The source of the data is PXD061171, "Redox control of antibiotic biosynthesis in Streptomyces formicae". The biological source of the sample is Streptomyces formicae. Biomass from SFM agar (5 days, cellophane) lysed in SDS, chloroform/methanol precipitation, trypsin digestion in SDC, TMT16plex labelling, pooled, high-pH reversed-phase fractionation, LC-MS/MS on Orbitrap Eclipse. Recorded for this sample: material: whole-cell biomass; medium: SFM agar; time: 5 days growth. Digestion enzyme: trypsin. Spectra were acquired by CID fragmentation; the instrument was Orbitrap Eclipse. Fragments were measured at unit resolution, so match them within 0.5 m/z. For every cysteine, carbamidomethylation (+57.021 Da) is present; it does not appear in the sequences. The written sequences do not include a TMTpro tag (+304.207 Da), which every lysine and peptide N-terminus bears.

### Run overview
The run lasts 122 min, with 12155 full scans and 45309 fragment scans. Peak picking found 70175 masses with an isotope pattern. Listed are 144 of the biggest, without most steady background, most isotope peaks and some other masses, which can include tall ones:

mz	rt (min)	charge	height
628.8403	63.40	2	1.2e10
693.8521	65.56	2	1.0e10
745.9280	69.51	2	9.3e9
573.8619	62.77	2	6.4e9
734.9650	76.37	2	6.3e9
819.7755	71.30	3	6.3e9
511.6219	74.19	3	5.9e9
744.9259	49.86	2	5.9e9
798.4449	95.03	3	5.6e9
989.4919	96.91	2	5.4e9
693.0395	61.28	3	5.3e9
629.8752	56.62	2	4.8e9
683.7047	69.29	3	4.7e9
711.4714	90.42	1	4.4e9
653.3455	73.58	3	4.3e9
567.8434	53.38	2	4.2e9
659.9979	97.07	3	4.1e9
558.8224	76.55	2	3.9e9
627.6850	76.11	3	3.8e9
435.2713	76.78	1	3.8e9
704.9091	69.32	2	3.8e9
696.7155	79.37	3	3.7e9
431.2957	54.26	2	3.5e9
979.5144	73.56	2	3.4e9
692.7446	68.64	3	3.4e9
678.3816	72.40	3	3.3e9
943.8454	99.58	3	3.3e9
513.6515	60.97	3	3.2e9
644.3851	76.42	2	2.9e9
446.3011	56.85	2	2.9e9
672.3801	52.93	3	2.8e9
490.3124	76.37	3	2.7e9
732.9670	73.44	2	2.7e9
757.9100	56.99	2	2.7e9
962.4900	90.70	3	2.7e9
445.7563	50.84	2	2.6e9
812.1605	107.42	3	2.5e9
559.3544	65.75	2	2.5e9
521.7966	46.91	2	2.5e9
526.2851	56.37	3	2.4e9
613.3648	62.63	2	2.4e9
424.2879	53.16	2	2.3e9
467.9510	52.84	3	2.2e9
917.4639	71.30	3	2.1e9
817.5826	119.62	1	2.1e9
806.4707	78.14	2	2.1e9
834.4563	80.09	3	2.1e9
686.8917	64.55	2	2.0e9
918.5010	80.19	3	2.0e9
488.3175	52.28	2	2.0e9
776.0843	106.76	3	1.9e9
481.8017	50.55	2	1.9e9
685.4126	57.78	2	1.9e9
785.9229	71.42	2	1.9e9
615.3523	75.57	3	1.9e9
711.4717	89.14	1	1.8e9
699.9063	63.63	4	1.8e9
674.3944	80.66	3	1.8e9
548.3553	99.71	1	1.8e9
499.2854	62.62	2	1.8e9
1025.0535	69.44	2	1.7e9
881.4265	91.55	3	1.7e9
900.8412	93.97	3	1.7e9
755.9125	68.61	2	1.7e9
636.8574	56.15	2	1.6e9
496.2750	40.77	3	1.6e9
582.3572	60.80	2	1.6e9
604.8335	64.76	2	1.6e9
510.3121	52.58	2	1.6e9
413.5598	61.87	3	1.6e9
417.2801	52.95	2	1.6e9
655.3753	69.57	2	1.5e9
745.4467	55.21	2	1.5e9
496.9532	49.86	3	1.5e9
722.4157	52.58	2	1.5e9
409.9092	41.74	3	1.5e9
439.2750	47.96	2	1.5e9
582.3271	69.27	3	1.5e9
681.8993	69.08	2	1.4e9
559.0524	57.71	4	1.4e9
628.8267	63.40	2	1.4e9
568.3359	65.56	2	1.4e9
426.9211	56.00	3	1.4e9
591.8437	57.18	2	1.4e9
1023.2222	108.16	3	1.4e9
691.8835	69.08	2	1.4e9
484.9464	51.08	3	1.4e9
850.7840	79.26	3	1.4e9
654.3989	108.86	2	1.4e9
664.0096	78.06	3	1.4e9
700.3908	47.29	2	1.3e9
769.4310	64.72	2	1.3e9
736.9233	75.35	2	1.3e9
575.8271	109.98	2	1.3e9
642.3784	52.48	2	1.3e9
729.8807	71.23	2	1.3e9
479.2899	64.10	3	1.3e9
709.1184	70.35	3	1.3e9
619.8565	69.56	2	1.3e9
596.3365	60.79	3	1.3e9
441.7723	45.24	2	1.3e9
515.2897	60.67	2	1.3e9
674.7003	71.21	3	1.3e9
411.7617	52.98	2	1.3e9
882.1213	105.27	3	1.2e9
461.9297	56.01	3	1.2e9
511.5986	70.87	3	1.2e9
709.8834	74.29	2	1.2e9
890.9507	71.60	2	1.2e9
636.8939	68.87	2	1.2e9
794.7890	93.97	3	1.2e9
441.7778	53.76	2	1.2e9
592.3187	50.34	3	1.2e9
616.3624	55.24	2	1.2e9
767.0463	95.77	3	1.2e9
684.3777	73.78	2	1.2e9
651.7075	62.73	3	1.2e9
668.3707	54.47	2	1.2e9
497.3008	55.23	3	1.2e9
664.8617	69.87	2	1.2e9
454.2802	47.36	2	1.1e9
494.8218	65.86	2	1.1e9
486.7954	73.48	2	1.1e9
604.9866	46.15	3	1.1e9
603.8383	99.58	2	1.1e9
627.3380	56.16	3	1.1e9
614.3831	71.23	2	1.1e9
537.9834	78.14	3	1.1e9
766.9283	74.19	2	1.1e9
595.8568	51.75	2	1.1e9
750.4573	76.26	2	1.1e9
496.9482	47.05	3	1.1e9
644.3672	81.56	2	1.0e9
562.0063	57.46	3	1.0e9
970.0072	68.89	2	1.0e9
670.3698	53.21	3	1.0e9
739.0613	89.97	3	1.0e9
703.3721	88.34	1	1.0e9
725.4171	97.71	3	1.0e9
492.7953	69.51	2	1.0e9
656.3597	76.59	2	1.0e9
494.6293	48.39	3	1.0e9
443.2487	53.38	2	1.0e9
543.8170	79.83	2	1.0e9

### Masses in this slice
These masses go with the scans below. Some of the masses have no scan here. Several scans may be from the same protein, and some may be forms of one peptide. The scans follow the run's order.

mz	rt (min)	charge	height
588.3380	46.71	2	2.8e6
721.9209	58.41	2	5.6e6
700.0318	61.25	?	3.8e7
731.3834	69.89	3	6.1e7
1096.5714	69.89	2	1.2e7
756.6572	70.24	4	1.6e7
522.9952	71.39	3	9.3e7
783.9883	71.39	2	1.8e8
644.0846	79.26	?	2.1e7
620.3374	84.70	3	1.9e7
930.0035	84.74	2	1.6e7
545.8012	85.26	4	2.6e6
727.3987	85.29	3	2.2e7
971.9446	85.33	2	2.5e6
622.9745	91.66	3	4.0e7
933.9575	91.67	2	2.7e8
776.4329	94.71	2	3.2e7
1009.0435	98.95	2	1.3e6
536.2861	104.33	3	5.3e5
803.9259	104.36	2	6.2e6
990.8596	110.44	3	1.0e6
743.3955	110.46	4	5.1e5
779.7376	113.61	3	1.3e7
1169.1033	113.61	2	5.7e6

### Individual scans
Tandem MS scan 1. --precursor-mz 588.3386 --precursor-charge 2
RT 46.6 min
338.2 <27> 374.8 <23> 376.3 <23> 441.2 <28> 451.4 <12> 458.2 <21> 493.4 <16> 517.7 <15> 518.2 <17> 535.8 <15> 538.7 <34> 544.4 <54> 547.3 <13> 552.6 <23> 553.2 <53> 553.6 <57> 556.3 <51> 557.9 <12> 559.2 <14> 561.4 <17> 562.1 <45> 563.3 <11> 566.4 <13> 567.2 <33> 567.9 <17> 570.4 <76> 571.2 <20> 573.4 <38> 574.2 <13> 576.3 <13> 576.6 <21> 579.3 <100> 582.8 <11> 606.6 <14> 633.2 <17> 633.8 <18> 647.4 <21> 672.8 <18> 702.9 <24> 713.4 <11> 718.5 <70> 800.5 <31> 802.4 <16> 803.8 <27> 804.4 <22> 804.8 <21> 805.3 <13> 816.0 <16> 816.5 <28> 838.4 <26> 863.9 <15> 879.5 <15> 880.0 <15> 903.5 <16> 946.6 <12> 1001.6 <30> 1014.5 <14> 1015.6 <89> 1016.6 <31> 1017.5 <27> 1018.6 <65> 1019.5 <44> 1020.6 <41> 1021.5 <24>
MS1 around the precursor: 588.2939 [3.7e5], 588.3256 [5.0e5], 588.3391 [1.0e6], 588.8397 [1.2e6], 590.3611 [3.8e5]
Fragment annotation:
| m/z | ion |
|---|---|
| 458.2 | y4 |
| 713.4 | y7 +LAA |
| 800.5 | y8 +S |
| 376.3 | b1 +A |
| 576.3 | b3 +SL |
| 647.4 | b4 +A |
| 718.5 | b5 +A |
| 1001.6 | b8 +PGE |
| 579.3 | precursor-H2O++ |
Peptide candidates: {"ASLAAPGER": 0.99}
Source protein: NACHT domain-containing protein (KY5_4494c, A0A291QD15)

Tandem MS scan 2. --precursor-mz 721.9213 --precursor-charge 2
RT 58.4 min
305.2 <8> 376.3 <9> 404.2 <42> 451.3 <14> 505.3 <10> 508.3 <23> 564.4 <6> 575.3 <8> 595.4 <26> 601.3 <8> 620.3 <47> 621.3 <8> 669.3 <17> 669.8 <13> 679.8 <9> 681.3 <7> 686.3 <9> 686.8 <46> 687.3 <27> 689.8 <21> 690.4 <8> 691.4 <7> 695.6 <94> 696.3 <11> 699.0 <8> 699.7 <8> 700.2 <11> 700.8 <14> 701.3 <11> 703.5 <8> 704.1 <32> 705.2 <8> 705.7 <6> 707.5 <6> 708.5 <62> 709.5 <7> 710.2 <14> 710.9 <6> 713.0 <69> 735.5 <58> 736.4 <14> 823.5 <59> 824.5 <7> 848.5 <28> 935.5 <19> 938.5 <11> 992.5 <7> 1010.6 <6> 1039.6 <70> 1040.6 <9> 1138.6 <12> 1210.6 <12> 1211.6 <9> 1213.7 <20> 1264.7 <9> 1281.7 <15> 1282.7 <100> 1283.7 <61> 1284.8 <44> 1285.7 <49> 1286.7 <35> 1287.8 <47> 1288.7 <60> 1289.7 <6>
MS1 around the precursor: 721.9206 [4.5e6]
Fragment annotation:
| m/z | ion |
|---|---|
| 451.3 | y1 +K |
| 508.3 | y2 +G |
| 595.4 | y3 +S |
| 708.5 | y4 +L |
| 823.5 | y5 +D |
| 938.5 | y6 +D |
| 1039.6 | y7 +T |
| 404.2 | b1 +V |
| 505.3 | b2 +T |
| 620.3 | b3 +D |
| 735.5 | b4 +D |
| 848.5 | b5 +L |
| 935.5 | b6 +S |
| 992.5 | b7 +G |
| 690.4 | y4-H2O |
| 376.3 | a1 |
| 707.5 | a4 |
| 713.0 | precursor-H2O++ |
| 621.3 | b3 13C |
| 709.5 | y4 13C |
| 736.4 | b4 13C |
| 824.5 | y5 13C |
| 1040.6 | y7 13C |
Peptide candidates: {"VTDDLSGK": 0.99}
Source protein: Maltose/maltodextrin ABC transporter, substrate binding periplasmic protein MalE (KY5_2223, A0A291Q685)

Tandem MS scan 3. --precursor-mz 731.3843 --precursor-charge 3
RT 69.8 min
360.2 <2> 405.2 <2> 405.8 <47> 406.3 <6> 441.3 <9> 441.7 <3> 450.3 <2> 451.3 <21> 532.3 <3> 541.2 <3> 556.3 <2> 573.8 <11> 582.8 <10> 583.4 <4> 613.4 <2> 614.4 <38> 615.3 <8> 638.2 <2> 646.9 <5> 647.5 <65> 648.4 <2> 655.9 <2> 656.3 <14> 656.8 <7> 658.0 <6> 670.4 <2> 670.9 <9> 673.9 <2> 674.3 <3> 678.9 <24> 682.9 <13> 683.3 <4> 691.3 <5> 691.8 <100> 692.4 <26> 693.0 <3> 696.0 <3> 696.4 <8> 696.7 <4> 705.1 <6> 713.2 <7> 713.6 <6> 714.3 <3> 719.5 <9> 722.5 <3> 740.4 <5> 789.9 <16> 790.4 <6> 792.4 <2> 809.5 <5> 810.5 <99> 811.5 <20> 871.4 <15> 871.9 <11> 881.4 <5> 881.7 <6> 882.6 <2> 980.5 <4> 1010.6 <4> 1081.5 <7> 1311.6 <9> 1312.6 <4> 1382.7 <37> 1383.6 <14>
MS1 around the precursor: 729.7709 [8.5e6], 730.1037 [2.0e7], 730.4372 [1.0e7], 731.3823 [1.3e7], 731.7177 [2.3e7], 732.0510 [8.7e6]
Fragment annotation:
| m/z | ion |
|---|---|
| 451.3 | y1 +K |
| 614.4 | y2 +Y |
| 810.5 | y4 +PV |
| 405.8 | y4++ |
| 441.3 | y5++ +A |
| 1010.6 | y6 +E |
| 556.3 | y7++ +T |
| 980.5 | b6 |
| 1081.5 | b7 +T |
| 541.2 | b7++ |
| 1311.6 | b9 +TE |
| 656.3 | b9++ |
| 1382.7 | b10 +A |
| 691.8 | b10++ |
| 740.4 | b11++ +P |
| 789.9 | b12++ +V |
| 871.4 | b13++ +Y |
| 532.3 | b7-H2O++ |
| 582.8 | b8-H2O++ |
| 647.5 | b9-H2O++ |
| 682.9 | b10-H2O++ |
| 615.3 | y2 13C |
| 811.5 | y4 13C |
| 1312.6 | b9 13C |
| 1383.6 | b10 13C |
Peptide candidates: {"WDTSDATTEAPVYK": 0.99}
Source protein: Maltose/maltodextrin ABC transporter, substrate binding periplasmic protein MalE (KY5_2223, A0A291Q685)

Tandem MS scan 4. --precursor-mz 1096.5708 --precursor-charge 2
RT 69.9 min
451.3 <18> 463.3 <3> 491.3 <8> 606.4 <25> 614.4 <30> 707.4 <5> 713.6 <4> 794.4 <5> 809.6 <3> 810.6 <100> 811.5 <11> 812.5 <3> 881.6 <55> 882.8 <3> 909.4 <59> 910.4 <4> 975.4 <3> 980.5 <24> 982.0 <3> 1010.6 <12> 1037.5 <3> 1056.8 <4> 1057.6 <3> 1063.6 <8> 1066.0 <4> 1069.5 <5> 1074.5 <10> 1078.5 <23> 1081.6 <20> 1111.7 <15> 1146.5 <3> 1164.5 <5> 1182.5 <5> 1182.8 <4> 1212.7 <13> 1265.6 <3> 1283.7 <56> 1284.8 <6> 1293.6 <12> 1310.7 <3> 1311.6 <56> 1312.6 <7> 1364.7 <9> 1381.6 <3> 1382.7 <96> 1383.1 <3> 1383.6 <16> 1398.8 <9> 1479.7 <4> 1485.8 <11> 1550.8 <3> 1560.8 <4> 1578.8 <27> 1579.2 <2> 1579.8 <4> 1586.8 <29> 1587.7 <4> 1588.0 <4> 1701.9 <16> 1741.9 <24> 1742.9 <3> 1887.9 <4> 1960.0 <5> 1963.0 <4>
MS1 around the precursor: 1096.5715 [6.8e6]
Same neutral mass as scan 3, at another charge and at about the same time. Shared peaks include that scan's b6, b7, b9, b10, y1, y2, y4 and y6.
Fragment annotation:
| m/z | ion |
|---|---|
| 451.3 | y1 +K |
| 614.4 | y2 +Y |
| 713.6 | y3 +V |
| 810.6 | y4 +P |
| 881.6 | y5 +A |
| 1010.6 | y6 +E |
| 1111.7 | y7 +T |
| 1212.7 | y8 +T |
| 1283.7 | y9 +A |
| 1398.8 | y10 +D |
| 1485.8 | y11 +S |
| 1586.8 | y12 +T |
| 1701.9 | y13 +D |
| 491.3 | b1 +W |
| 606.4 | b2 +D |
| 707.4 | b3 +T |
| 794.4 | b4 +S |
| 909.4 | b5 +D |
| 980.5 | b6 +A |
| 1081.6 | b7 +T |
| 1182.5 | b8 +T |
| 1311.6 | b9 +E |
| 1382.7 | b10 +A |
| 1479.7 | b11 +P |
| 1578.8 | b12 +V |
| 1741.9 | b13 +Y |
| 1063.6 | b7-H2O |
| 1164.5 | b8-H2O |
| 1293.6 | b9-H2O |
| 1364.7 | b10-H2O |
| 1560.8 | b12-H2O |
| 463.3 | a1 |
| 1550.8 | a12 |
| 811.5 | y4 13C |
| 910.4 | b5 13C |
| 1284.8 | y9 13C |
| 1312.6 | b9 13C |
| 1587.7 | y12 13C |
| 1742.9 | b13 13C |
Peptide candidates: {"WDTSDATTEAPVYK": 0.99}
Source protein: Maltose/maltodextrin ABC transporter, substrate binding periplasmic protein MalE (KY5_2223, A0A291Q685)

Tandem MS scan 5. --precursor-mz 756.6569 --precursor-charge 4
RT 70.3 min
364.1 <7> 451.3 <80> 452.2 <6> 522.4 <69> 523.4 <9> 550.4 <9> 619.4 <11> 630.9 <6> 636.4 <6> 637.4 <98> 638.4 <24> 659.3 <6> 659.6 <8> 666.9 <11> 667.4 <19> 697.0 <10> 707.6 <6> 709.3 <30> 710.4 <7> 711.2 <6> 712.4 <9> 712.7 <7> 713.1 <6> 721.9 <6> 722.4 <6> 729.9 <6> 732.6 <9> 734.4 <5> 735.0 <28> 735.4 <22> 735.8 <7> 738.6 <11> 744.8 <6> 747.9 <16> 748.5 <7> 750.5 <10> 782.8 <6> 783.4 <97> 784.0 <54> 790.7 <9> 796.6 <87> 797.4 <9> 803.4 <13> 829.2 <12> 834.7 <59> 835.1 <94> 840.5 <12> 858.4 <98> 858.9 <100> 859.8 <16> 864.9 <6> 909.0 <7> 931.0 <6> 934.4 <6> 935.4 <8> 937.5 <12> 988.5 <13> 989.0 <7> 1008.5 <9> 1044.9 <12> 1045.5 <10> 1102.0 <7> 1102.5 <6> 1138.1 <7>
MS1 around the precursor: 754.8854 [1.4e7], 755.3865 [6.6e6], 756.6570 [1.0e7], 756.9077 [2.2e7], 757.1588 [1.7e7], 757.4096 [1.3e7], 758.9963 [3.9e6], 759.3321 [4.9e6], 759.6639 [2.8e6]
Fragment annotation:
| m/z | ion |
|---|---|
| 451.3 | y1 +K |
| 522.4 | y2 +A |
| 637.4 | y3 +D |
| 750.5 | y4 +L |
| 935.4 | y6 +NA |
| 729.9 | y11++ |
| 840.5 | b5 |
| 937.5 | b6 +P |
| 630.9 | b9++ +EGH |
| 712.4 | b10++ +Y |
| 747.9 | b11++ +A |
| 783.4 | b12++ +A |
| 931.0 | b15++ +PPT |
| 988.5 | b16++ +D |
| 1044.9 | b17++ +L |
| 796.6 | b20+++ +NAL |
| 835.1 | b21+++ +D |
| 858.9 | b22+++ +A |
| 619.4 | y3-H2O |
| 803.4 | y5-H2O |
| 709.3 | b4-H2O |
| 452.2 | y1 13C |
| 523.4 | y2 13C |
| 638.4 | y3 13C |
| 710.4 | b4-H2O 13C |
Peptide candidates: {"HADVLPEGHYAAPPTDLNALDAK": 0.99}
Source protein: Diaminopimelate decarboxylase (lysA, A0A291QFJ8)

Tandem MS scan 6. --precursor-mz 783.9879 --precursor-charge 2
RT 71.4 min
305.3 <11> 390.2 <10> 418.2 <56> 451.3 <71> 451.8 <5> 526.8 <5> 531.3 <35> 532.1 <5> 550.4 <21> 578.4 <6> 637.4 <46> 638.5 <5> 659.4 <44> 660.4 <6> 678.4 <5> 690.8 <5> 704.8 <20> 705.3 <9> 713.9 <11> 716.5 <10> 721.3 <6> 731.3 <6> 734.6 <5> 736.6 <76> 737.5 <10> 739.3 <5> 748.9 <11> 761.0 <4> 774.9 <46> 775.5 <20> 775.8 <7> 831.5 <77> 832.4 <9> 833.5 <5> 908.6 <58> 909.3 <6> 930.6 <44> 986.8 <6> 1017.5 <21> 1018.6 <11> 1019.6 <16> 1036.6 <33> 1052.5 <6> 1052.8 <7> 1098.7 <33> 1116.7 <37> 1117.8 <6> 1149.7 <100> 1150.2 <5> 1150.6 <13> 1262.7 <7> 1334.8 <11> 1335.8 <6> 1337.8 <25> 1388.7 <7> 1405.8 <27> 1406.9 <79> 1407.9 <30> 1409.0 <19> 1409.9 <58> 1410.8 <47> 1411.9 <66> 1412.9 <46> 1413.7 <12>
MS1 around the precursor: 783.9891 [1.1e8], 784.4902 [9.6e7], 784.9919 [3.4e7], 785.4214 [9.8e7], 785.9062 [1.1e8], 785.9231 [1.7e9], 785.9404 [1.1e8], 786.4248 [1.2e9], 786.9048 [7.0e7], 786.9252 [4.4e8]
Fragment annotation:
| m/z | ion |
|---|---|
| 451.3 | y1 +K |
| 550.4 | y2 +V |
| 637.4 | y3 +S |
| 736.6 | y4 +V |
| 908.6 | y6 +GD |
| 1036.6 | y7 +Q |
| 1149.7 | y8 +L |
| 418.2 | b1 +I |
| 531.3 | b2 +L |
| 659.4 | b3 +Q |
| 716.5 | b4 +G |
| 831.5 | b5 +D |
| 930.6 | b6 +V |
| 1017.5 | b7 +S |
| 1116.7 | b8 +V |
| 1019.6 | y7-NH3 |
| 1098.7 | b8-H2O |
| 390.2 | a1 |
| 774.9 | precursor-H2O++ |
| 638.5 | y3 13C |
| 660.4 | b3 13C |
| 737.5 | y4 13C |
| 832.4 | b5 13C |
| 1117.8 | b8 13C |
Peptide candidates: {"ILQGDVSVK": 0.99}
Source protein: Maltose/maltodextrin ABC transporter, substrate binding periplasmic protein MalE (KY5_2223, A0A291Q685)

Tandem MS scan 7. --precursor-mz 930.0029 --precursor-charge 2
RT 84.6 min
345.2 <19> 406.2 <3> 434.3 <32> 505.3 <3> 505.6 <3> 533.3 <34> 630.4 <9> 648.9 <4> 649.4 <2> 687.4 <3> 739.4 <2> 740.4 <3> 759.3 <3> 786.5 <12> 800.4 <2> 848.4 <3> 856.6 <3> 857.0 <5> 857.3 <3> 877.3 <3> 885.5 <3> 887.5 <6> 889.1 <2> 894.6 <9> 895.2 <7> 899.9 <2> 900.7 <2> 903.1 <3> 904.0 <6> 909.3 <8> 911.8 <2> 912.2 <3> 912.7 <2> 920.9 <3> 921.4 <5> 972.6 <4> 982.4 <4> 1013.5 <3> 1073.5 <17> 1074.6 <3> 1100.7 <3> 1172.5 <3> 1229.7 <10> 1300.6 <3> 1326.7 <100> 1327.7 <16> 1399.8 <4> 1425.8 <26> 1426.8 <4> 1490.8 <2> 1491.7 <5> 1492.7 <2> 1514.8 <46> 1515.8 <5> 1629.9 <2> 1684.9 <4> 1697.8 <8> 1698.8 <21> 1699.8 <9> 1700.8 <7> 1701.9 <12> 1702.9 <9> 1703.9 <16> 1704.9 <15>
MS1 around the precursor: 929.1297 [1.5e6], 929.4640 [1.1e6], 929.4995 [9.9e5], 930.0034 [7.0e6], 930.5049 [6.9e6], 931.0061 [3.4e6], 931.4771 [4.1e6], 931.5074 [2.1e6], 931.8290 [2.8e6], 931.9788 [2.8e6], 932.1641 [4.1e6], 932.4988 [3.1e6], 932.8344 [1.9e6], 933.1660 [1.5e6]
Fragment annotation:
| m/z | ion |
|---|---|
| 345.2 | y3 +GIR |
| 759.3 | y7 |
| 887.5 | y8 +Q |
| 1073.5 | y9 +W |
| 1172.5 | y10 +V |
| 1326.7 | y12 +PG |
| 1425.8 | y13 +V |
| 434.3 | b1 +E |
| 533.3 | b2 +V |
| 687.4 | b4 +PG |
| 786.5 | b5 +V |
| 972.6 | b6 +W |
| 1100.7 | b7 +Q |
| 1300.6 | b9 +EA |
| 1399.8 | b10 +V |
| 1514.8 | b11 +D |
| 1684.9 | b13 +GI |
| 505.3 | a2 |
| 630.4 | y6 or b3 |
| 1229.7 | b8 or y11 |
| 1074.6 | y9 13C |
| 1327.7 | y12 13C |
| 1426.8 | y13 13C |
| 1515.8 | b11 13C |
Peptide candidates: {"EVPGVWQEAVDGIR": 0.99}
Source protein: DNA-binding protein (KY5_0337, A0A291Q1I0)

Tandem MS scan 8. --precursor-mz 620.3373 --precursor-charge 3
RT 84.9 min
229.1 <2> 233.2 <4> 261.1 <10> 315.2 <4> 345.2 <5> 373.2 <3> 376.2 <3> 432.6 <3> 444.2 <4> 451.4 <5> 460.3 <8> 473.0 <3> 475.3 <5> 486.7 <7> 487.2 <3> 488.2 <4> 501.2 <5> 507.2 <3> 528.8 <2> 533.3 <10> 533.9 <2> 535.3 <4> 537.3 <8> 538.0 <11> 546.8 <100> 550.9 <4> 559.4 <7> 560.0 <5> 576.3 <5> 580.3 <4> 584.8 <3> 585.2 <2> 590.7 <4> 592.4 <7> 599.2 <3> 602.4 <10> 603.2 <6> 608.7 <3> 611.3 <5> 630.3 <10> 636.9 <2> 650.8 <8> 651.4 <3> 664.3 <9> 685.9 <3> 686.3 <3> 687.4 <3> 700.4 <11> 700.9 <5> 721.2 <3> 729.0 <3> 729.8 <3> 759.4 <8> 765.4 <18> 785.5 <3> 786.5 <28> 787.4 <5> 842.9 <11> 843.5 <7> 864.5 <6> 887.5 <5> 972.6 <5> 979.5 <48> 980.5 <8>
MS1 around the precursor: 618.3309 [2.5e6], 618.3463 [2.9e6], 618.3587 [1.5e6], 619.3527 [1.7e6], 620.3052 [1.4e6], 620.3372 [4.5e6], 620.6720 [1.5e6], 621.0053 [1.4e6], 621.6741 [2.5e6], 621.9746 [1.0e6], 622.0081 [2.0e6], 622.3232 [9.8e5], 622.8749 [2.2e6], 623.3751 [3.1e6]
Same neutral mass as scan 7, in a different charge state and at about the same time. Recurring here: that scan's b2, b4, b5, b6, y3, y7 and y8.
Fragment annotation:
| m/z | ion |
|---|---|
| 345.2 | y3 +GIR |
| 460.3 | y4 +D |
| 559.4 | y5 +V |
| 759.4 | y7 +EA |
| 887.5 | y8 +Q |
| 537.3 | y9++ +W |
| 664.3 | y12++ +PGV |
| 533.3 | b2 +EV |
| 687.4 | b4 +PG |
| 786.5 | b5 +V |
| 972.6 | b6 +W |
| 550.9 | b7++ +Q |
| 650.8 | b9++ +EA |
| 700.4 | b10++ +V |
| 842.9 | b13++ +DGI |
| 602.4 | a3 |
| 630.3 | y6 or b3 |
| 787.4 | b5 13C |
Peptide candidates: {"EVPGVWQEAVDGIR": 0.99}
Source protein: DNA-binding protein (KY5_0337, A0A291Q1I0)

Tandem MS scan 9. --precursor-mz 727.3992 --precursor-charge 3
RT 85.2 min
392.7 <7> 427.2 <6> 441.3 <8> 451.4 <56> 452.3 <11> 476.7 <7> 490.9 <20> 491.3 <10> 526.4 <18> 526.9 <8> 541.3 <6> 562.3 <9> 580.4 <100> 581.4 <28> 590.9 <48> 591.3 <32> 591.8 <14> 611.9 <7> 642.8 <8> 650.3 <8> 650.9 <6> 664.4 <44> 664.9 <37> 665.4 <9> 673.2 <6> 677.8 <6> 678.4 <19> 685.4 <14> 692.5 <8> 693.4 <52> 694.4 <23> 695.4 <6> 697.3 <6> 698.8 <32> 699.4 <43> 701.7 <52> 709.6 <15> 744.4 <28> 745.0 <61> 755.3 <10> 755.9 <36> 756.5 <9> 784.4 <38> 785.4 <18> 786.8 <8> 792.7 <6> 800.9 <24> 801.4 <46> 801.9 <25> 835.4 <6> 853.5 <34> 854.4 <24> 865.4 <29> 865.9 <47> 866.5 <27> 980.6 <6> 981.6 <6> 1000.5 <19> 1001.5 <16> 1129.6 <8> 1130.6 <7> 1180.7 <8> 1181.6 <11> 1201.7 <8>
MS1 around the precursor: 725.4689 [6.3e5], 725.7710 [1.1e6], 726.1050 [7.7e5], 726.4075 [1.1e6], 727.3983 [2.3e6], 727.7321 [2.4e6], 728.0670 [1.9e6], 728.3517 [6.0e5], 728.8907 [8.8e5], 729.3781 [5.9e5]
Fragment annotation:
| m/z | ion |
|---|---|
| 451.4 | y1 +K |
| 580.4 | y2 +E |
| 693.4 | y3 +I |
| 853.5 | y4 +C |
| 427.2 | y4++ |
| 1000.5 | y5 +F |
| 1129.6 | y6 +E |
| 650.3 | y8++ +VA |
| 699.4 | y9++ +P |
| 541.3 | b2 +HV |
| 784.4 | b4 +GW |
| 392.7 | b4++ |
| 441.3 | b5++ +P |
| 980.6 | b6 +V |
| 490.9 | b6++ |
| 526.4 | b7++ +A |
| 1180.7 | b8 +E |
| 590.9 | b8++ |
| 664.4 | b9++ +F |
| 744.4 | b10++ +C |
| 801.4 | b11++ +I |
| 865.4 | b12++ +E |
| 562.3 | y2-H2O |
| 835.4 | y4-H2O |
| 452.3 | y1 13C |
| 581.4 | y2 13C |
| 694.4 | y3 13C |
| 785.4 | b4 13C |
| 854.4 | y4 13C |
| 1130.6 | y6 13C |
Peptide candidates: {"HVGWPVAEFCIEK": 0.99}
Source protein: 3,7-dideoxy-D-threo-hepto-2, 6-diulosonate synthase (KY5_6733, A0A291QJ63)

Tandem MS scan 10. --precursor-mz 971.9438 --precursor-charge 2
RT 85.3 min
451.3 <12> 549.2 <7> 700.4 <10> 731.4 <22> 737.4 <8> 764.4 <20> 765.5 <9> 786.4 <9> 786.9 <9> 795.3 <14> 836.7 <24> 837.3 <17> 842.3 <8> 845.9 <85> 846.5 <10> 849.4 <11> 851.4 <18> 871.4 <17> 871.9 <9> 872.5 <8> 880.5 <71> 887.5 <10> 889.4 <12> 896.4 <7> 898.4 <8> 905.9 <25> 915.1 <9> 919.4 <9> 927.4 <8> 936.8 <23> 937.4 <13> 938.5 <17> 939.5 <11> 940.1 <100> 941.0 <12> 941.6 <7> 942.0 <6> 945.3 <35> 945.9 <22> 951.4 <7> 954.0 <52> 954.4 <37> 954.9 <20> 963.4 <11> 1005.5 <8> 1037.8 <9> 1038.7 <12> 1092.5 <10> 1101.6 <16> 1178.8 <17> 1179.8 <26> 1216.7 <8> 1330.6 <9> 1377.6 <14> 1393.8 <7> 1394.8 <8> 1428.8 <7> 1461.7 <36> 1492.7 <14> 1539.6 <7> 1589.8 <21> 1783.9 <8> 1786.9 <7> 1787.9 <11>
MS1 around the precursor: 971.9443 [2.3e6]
Fragment annotation:
| m/z | ion |
|---|---|
| 842.3 | y7 |
| 1005.5 | y8 +Y |
| 1092.5 | y9 +S |
| 1539.6 | y13 |
| 737.4 | b4 |
| 851.4 | b5 +N |
| 938.5 | b6 +S |
| 1101.6 | b7 +Y |
| 1216.7 | b8 +D |
| 1330.6 | b9 +N |
| 1461.7 | b10 +M |
| 1589.8 | b11 +Q |
| 939.5 | b6 13C |
Peptide candidates: {"VDFANSYDNMQTSF": 0.90}
Source protein: Maltose/maltodextrin ABC transporter, substrate binding periplasmic protein MalE (KY5_2223, A0A291Q685)

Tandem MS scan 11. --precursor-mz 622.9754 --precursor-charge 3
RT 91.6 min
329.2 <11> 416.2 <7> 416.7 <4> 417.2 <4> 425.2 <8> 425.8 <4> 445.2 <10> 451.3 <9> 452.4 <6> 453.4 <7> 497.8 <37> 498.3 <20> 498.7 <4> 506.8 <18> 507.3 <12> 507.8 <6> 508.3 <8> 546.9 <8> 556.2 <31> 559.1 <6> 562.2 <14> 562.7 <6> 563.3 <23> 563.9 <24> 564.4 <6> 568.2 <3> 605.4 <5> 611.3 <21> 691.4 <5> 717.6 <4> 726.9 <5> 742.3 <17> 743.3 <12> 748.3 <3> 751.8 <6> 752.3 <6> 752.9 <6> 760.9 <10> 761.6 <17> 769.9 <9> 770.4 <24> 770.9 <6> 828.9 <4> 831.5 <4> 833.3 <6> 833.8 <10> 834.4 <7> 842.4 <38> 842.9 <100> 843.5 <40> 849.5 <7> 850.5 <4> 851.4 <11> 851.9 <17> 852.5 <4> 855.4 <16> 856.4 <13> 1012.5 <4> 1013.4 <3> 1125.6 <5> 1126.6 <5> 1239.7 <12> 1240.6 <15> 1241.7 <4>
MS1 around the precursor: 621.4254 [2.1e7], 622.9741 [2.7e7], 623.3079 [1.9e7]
Fragment annotation:
| m/z | ion |
|---|---|
| 329.2 | y2 +YF |
| 416.2 | y3 +S |
| 742.3 | y6 +NPD |
| 855.4 | y7 +L |
| 562.2 | b3 +TGV |
| 691.4 | b4 +E |
| 748.3 | b5 +G |
| 849.5 | b6 +T |
| 1012.5 | b7 +Y |
| 506.8 | b7++ |
| 1125.6 | b8 +L |
| 563.3 | b8++ |
| 1239.7 | b9 +N |
| 770.4 | b12++ +PDS |
| 851.4 | b13++ +Y |
| 445.2 | b2-H2O |
| 831.5 | b6-H2O |
| 497.8 | b7-H2O++ |
| 611.3 | b9-H2O++ |
| 760.9 | b12-H2O++ |
| 842.4 | b13-H2O++ |
| 850.5 | b6 13C |
| 1013.4 | b7 13C |
Peptide candidates: {"TGVEGTYLNPDSYF": 0.90}
Source protein: Maltose/maltodextrin ABC transporter, substrate binding periplasmic protein MalE (KY5_2223, A0A291Q685)

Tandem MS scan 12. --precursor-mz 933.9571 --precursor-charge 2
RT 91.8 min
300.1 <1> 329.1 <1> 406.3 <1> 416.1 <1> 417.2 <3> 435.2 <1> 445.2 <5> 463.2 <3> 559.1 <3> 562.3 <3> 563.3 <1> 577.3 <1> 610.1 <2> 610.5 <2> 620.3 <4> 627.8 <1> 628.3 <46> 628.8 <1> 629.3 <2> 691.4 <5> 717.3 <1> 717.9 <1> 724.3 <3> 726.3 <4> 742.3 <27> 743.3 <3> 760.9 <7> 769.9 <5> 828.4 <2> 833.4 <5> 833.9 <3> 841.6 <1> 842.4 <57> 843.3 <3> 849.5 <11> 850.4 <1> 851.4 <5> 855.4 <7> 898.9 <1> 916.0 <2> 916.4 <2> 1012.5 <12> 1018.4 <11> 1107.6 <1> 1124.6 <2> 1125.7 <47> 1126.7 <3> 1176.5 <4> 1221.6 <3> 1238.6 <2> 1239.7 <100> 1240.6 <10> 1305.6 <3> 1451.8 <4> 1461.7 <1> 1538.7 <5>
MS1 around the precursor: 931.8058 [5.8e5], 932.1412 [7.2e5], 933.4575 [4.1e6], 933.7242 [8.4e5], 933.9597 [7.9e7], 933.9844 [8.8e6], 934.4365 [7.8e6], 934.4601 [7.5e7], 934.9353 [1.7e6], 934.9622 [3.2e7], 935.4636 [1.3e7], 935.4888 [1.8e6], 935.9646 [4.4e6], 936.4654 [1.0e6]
Same neutral mass as scan 11, at another charge and at about the same time. Shared peaks include that scan's b3, b4, b6, b7, b8, b9, y6 and y7.
Fragment annotation:
| m/z | ion |
|---|---|
| 628.3 | y5 |
| 742.3 | y6 +N |
| 855.4 | y7 +L |
| 1018.4 | y8 +Y |
| 1176.5 | y10 +GT |
| 1305.6 | y11 +E |
| 406.3 | b1 +T |
| 463.2 | b2 +G |
| 562.3 | b3 +V |
| 691.4 | b4 +E |
| 849.5 | b6 +GT |
| 1012.5 | b7 +Y |
| 1125.7 | b8 +L |
| 1239.7 | b9 +N |
| 1451.8 | b11 +PD |
| 1538.7 | b12 +S |
| 724.3 | y6-H2O |
| 445.2 | b2-H2O |
| 1107.6 | b8-H2O |
| 1221.6 | b9-H2O |
| 563.3 | b3 13C |
| 743.3 | y6 13C |
| 850.4 | b6 13C |
| 1126.7 | b8 13C |
| 1240.6 | b9 13C |
Peptide candidates: {"TGVEGTYLNPDSYF": 0.99}
Source protein: Maltose/maltodextrin ABC transporter, substrate binding periplasmic protein MalE (KY5_2223, A0A291Q685)

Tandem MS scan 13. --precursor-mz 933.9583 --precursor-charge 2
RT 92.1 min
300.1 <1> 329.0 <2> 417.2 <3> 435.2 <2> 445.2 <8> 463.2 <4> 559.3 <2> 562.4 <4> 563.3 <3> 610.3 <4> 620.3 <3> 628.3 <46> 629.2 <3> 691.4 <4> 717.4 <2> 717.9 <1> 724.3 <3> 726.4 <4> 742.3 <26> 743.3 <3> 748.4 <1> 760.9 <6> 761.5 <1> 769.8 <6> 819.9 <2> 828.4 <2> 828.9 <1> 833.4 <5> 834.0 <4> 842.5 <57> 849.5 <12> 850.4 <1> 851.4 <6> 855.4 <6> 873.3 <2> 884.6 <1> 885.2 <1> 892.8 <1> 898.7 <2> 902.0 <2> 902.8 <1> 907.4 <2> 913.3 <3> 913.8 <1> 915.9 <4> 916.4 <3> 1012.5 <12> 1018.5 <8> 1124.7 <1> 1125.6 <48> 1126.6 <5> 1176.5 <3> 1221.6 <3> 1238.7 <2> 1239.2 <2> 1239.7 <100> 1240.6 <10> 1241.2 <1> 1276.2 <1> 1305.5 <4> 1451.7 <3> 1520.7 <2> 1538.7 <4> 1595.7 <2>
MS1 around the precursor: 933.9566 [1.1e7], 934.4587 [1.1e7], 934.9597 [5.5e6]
Same neutral mass as scan 11, in a different charge state and at about the same time. The peaks in common include that scan's b4, b5, b6, b7, b8, b9, y6 and y7.
Fragment annotation:
| m/z | ion |
|---|---|
| 628.3 | y5 |
| 742.3 | y6 +N |
| 855.4 | y7 +L |
| 1018.5 | y8 +Y |
| 1176.5 | y10 +GT |
| 1305.5 | y11 +E |
| 463.2 | b2 +TG |
| 562.4 | b3 +V |
| 691.4 | b4 +E |
| 748.4 | b5 +G |
| 849.5 | b6 +T |
| 1012.5 | b7 +Y |
| 1125.6 | b8 +L |
| 1239.7 | b9 +N |
| 1451.7 | b11 +PD |
| 1538.7 | b12 +S |
| 610.3 | y5-H2O |
| 724.3 | y6-H2O |
| 445.2 | b2-H2O |
| 1221.6 | b9-H2O |
| 1520.7 | b12-H2O |
| 629.2 | y5 13C |
| 743.3 | y6 13C |
| 850.4 | b6 13C |
| 1126.6 | b8 13C |
| 1240.6 | b9 13C |
Peptide candidates: {"TGVEGTYLNPDSYF": 0.99}
Source protein: Maltose/maltodextrin ABC transporter, substrate binding periplasmic protein MalE (KY5_2223, A0A291Q685)

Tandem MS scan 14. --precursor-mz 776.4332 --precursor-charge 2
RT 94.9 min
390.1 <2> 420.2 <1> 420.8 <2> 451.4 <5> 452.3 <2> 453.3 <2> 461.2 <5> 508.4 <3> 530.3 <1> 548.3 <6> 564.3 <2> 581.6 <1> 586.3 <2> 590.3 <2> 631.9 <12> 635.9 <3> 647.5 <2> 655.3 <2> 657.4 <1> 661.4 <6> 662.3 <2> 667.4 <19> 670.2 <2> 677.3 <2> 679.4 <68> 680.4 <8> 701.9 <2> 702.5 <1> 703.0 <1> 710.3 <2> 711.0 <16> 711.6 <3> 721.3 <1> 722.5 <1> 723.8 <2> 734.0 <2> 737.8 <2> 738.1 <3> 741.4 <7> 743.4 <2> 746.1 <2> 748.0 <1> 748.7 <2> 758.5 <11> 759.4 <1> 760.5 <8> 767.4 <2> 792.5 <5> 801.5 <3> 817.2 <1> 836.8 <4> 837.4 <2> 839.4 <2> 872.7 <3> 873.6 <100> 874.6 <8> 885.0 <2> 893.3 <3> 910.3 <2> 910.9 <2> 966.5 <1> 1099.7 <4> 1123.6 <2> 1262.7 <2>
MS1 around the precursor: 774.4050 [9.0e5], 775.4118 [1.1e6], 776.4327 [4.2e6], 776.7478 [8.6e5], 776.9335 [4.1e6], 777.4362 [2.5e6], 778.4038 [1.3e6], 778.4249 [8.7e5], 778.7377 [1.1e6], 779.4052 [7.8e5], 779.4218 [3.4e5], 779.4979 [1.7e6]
Fragment annotation:
| m/z | ion |
|---|---|
| 679.4 | y6 |
| 792.5 | y7 +I |
| 590.3 | b3 +ADV |
| 760.5 | b5 +GL |
| 873.6 | b6 +I |
| 1099.7 | b8 +PE |
| 1262.7 | b9 +Y |
| 661.4 | y6-H2O |
| 662.3 | y6-H2O 13C |
| 680.4 | y6 13C |
| 874.6 | b6 13C |
Peptide candidates: {"ADVGLIPEYASL": 0.99}
Source protein: Maltose/maltodextrin ABC transporter, substrate binding periplasmic protein MalE (KY5_2223, A0A291Q685)

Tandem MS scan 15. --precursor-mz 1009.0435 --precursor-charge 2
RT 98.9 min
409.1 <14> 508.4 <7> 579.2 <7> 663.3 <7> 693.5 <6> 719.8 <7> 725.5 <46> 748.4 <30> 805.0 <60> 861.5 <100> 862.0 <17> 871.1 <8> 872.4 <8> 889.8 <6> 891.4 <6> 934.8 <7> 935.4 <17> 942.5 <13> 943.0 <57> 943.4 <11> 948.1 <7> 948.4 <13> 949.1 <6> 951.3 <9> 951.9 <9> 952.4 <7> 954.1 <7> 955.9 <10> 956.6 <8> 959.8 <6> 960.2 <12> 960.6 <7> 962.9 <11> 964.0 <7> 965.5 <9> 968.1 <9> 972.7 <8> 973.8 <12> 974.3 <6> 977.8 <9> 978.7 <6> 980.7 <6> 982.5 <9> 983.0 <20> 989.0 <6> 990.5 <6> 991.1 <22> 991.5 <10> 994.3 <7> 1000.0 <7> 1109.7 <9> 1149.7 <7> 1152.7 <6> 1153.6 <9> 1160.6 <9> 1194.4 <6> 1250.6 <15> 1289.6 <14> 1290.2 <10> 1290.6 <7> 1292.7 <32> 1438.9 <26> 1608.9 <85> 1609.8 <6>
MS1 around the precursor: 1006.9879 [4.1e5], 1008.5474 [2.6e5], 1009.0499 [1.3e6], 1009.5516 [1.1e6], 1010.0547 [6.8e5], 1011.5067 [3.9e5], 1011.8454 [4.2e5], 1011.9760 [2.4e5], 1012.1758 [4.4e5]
Fragment annotation:
| m/z | ion |
|---|---|
| 409.1 | y3 +LYN |
| 579.2 | y5 +GI |
| 1292.7 | y12 |
| 725.5 | b4 |
| 1109.7 | b8 |
| 1438.9 | b11 +DTL |
| 1608.9 | b13 +GI |
| 991.5 | y9-H2O |
| 990.5 | b7-H2O |
| 980.7 | a7 |
| 1609.8 | b13 13C |
Peptide candidates: {"TYGVPSVTDTLGILYN": 0.90}
Source protein: Maltose/maltodextrin ABC transporter, substrate binding periplasmic protein MalE (KY5_2223, A0A291Q685)

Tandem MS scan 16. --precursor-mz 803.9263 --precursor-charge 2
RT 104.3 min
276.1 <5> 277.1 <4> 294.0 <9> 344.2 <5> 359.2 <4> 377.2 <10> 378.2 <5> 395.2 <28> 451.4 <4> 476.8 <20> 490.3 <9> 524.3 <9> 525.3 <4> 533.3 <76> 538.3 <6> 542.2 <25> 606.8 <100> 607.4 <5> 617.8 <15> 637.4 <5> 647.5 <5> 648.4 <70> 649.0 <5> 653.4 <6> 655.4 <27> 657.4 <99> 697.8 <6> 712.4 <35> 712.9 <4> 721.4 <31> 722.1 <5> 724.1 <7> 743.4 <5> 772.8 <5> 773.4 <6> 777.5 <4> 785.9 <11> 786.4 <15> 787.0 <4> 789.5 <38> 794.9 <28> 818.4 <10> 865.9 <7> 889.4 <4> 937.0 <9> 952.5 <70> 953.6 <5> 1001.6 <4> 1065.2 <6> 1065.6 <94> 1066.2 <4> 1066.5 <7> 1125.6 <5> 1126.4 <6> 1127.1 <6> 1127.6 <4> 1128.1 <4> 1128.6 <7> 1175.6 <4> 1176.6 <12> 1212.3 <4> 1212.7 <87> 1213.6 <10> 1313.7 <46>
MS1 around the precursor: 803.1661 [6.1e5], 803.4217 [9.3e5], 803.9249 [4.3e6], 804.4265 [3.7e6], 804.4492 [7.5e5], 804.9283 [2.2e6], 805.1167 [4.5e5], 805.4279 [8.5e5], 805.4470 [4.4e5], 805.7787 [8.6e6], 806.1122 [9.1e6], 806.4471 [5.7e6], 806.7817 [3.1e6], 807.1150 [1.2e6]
Fragment annotation:
| m/z | ion |
|---|---|
| 294.0 | y2 +QF |
| 395.2 | y3 +T |
| 542.2 | y4 +F |
| 655.4 | y5 +L |
| 818.4 | y6 +Y |
| 889.4 | y7 +A |
| 647.5 | b3 +NLD |
| 789.5 | b5 +AA |
| 952.5 | b6 +Y |
| 1065.6 | b7 +L |
| 1212.7 | b8 +F |
| 1313.7 | b9 +T |
| 276.1 | y2-H2O |
| 377.2 | y3-H2O |
| 524.3 | y4-H2O |
| 637.4 | y5-H2O |
| 794.9 | precursor-H2O++ |
| 953.6 | b6 13C |
| 1213.6 | b8 13C |
Peptide candidates: {"NLDAAYLFTQF": 0.99}
Source protein: Maltose/maltodextrin ABC transporter, substrate binding periplasmic protein MalE (KY5_2223, A0A291Q685)

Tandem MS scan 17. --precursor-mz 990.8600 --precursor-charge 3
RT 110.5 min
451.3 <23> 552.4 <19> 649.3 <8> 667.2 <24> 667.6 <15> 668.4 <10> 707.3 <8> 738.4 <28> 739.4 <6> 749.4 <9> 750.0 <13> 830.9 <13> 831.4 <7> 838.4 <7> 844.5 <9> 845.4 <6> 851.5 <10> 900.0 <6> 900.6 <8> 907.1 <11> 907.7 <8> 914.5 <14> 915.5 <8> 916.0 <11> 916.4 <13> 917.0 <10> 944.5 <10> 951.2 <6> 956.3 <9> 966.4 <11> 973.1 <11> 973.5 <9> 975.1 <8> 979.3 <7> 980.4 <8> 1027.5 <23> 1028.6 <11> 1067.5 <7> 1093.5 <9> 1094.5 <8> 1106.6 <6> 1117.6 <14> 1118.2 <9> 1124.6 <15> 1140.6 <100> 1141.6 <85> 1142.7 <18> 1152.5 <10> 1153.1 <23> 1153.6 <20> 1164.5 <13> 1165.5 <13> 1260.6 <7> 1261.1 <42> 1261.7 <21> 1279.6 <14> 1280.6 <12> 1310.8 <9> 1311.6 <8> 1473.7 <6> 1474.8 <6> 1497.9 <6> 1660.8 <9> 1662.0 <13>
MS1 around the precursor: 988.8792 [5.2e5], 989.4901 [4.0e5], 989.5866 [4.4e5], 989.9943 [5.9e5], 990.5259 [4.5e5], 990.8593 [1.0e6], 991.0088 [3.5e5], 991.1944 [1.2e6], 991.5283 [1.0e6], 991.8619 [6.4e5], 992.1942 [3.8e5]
Fragment annotation:
| m/z | ion |
|---|---|
| 451.3 | y1 +K |
| 552.4 | y2 +T |
| 738.4 | y4 +AD |
| 851.5 | y5 +L |
| 966.4 | y6 +D |
| 1067.5 | y7 +T |
| 1124.6 | y8 +G |
| 1310.8 | y10 +GE |
| 1473.7 | y11 +Y |
| 916.4 | y14++ +PFL |
| 914.5 | b5 |
| 1027.5 | b6 +L |
| 1140.6 | b7 +L |
| 1497.9 | b10 +PFL |
| 1660.8 | b11 +Y |
| 830.9 | b11++ |
| 1117.6 | b17++ |
| 1152.5 | b18++ +A |
| 1260.6 | b20++ +DT |
| 649.3 | y3-H2O |
| 1106.6 | y8-H2O |
| 907.1 | y14-H2O++ |
| 749.4 | b4-H2O or b10++ |
| 739.4 | y4 13C |
| 915.5 | b5 13C |
| 1028.6 | b6 13C |
| 1141.6 | b7 13C |
| 1311.6 | y10 13C |
| 1474.8 | y11 13C |
Peptide candidates: {"PDSYFLLPFLYGEGTDLADTK": 0.99}
Source protein: Maltose/maltodextrin ABC transporter, substrate binding periplasmic protein MalE (KY5_2223, A0A291Q685)

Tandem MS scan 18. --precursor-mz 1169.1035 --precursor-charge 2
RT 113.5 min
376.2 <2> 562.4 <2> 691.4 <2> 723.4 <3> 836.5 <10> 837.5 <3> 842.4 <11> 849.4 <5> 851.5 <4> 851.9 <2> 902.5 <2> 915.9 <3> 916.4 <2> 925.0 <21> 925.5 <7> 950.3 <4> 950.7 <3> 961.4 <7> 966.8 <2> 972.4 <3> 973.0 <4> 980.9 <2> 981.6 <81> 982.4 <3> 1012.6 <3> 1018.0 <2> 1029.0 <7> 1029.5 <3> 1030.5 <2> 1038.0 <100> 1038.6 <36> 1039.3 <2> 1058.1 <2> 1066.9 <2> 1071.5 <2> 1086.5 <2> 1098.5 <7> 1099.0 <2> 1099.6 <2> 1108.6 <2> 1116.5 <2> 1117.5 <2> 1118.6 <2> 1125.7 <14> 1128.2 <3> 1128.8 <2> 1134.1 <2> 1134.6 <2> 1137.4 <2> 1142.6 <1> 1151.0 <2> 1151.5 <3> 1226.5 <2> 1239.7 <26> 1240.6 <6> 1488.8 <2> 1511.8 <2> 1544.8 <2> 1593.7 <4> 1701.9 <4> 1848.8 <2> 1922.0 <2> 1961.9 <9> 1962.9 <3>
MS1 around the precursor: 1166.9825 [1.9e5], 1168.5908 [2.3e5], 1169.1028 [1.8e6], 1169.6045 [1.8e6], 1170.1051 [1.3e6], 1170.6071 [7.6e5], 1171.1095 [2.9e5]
Relative to scan 11, the neutral mass is about 470.29 Da heavier. Shared peaks include scan 11's b3, b4, b6, b7, b8 and b9.
Fragment annotation:
| m/z | ion |
|---|---|
| 376.2 | y3 +LPF |
| 1098.5 | y9 |
| 562.4 | b3 +TGV |
| 691.4 | b4 +E |
| 849.4 | b6 +GT |
| 1012.6 | b7 +Y |
| 1125.7 | b8 +L |
| 1239.7 | b9 +N |
| 1701.9 | b13 |
| 1848.8 | b14 +F |
| 1961.9 | b15 +L |
| 1108.6 | b8-NH3 |
| 1240.6 | b9 13C |
| 1962.9 | b15 13C |
Peptide candidates: {"TGVEGTYLNPDSYFLLPF": 0.90}
Source protein: Maltose/maltodextrin ABC transporter, substrate binding periplasmic protein MalE (KY5_2223, A0A291Q685)

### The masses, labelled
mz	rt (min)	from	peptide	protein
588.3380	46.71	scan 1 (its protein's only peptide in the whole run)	ASLAAPGER	NACHT domain-containing protein (A0A291QD15) (rests on one peptide)
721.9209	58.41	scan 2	VTDDLSGK	Maltose/maltodextrin ABC transporter, substrate binding periplasmic protein MalE (A0A291Q685)
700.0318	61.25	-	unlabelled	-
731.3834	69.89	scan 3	WDTSDATTEAPVYK	Maltose/maltodextrin ABC transporter, substrate binding periplasmic protein MalE (A0A291Q685)
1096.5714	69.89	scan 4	WDTSDATTEAPVYK	Maltose/maltodextrin ABC transporter, substrate binding periplasmic protein MalE (A0A291Q685)
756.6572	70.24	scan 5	HADVLPEGHYAAPPTDLNALDAK	lysA
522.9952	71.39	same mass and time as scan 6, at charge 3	ILQGDVSVK	Maltose/maltodextrin ABC transporter, substrate binding periplasmic protein MalE (A0A291Q685)
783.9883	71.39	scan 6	ILQGDVSVK	Maltose/maltodextrin ABC transporter, substrate binding periplasmic protein MalE (A0A291Q685)
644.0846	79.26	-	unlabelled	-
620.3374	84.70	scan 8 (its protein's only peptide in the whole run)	EVPGVWQEAVDGIR	DNA-binding protein (A0A291Q1I0) (rests on one peptide)
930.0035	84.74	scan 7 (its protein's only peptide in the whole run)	EVPGVWQEAVDGIR	DNA-binding protein (A0A291Q1I0) (rests on one peptide)
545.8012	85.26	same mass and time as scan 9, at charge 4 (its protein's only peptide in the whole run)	HVGWPVAEFCIEK	3,7-dideoxy-D-threo-hepto-2, 6-diulosonate synthase (A0A291QJ63) (rests on one peptide)
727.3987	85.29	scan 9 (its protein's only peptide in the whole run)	HVGWPVAEFCIEK	3,7-dideoxy-D-threo-hepto-2, 6-diulosonate synthase (A0A291QJ63) (rests on one peptide)
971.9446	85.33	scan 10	VDFANSYDNMQTSF	Maltose/maltodextrin ABC transporter, substrate binding periplasmic protein MalE (A0A291Q685)
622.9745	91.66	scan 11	TGVEGTYLNPDSYF	Maltose/maltodextrin ABC transporter, substrate binding periplasmic protein MalE (A0A291Q685)
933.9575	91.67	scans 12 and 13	TGVEGTYLNPDSYF	Maltose/maltodextrin ABC transporter, substrate binding periplasmic protein MalE (A0A291Q685)
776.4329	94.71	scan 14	ADVGLIPEYASL	Maltose/maltodextrin ABC transporter, substrate binding periplasmic protein MalE (A0A291Q685)
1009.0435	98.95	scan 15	TYGVPSVTDTLGILYN	Maltose/maltodextrin ABC transporter, substrate binding periplasmic protein MalE (A0A291Q685)
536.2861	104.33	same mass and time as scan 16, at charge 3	NLDAAYLFTQF	Maltose/maltodextrin ABC transporter, substrate binding periplasmic protein MalE (A0A291Q685)
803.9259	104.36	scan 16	NLDAAYLFTQF	Maltose/maltodextrin ABC transporter, substrate binding periplasmic protein MalE (A0A291Q685)
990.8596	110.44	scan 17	PDSYFLLPFLYGEGTDLADTK	Maltose/maltodextrin ABC transporter, substrate binding periplasmic protein MalE (A0A291Q685)
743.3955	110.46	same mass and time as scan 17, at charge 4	PDSYFLLPFLYGEGTDLADTK	Maltose/maltodextrin ABC transporter, substrate binding periplasmic protein MalE (A0A291Q685)
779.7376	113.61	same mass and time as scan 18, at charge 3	TGVEGTYLNPDSYFLLPF	Maltose/maltodextrin ABC transporter, substrate binding periplasmic protein MalE (A0A291Q685)
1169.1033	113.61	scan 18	TGVEGTYLNPDSYFLLPF	Maltose/maltodextrin ABC transporter, substrate binding periplasmic protein MalE (A0A291Q685)

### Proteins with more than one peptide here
- Scans 2, 3, 4, 6, 10, 11, 12, 13, 14, 15, 16, 17 and 18: 10 peptides of Maltose/maltodextrin ABC transporter, substrate binding periplasmic protein MalE (KY5_2223, A0A291Q685). These scans cover residues 46-59, 104-115, 148-163, 193-222, 251-264, 279-286, 325-335 and 402-410 of its 431 residues.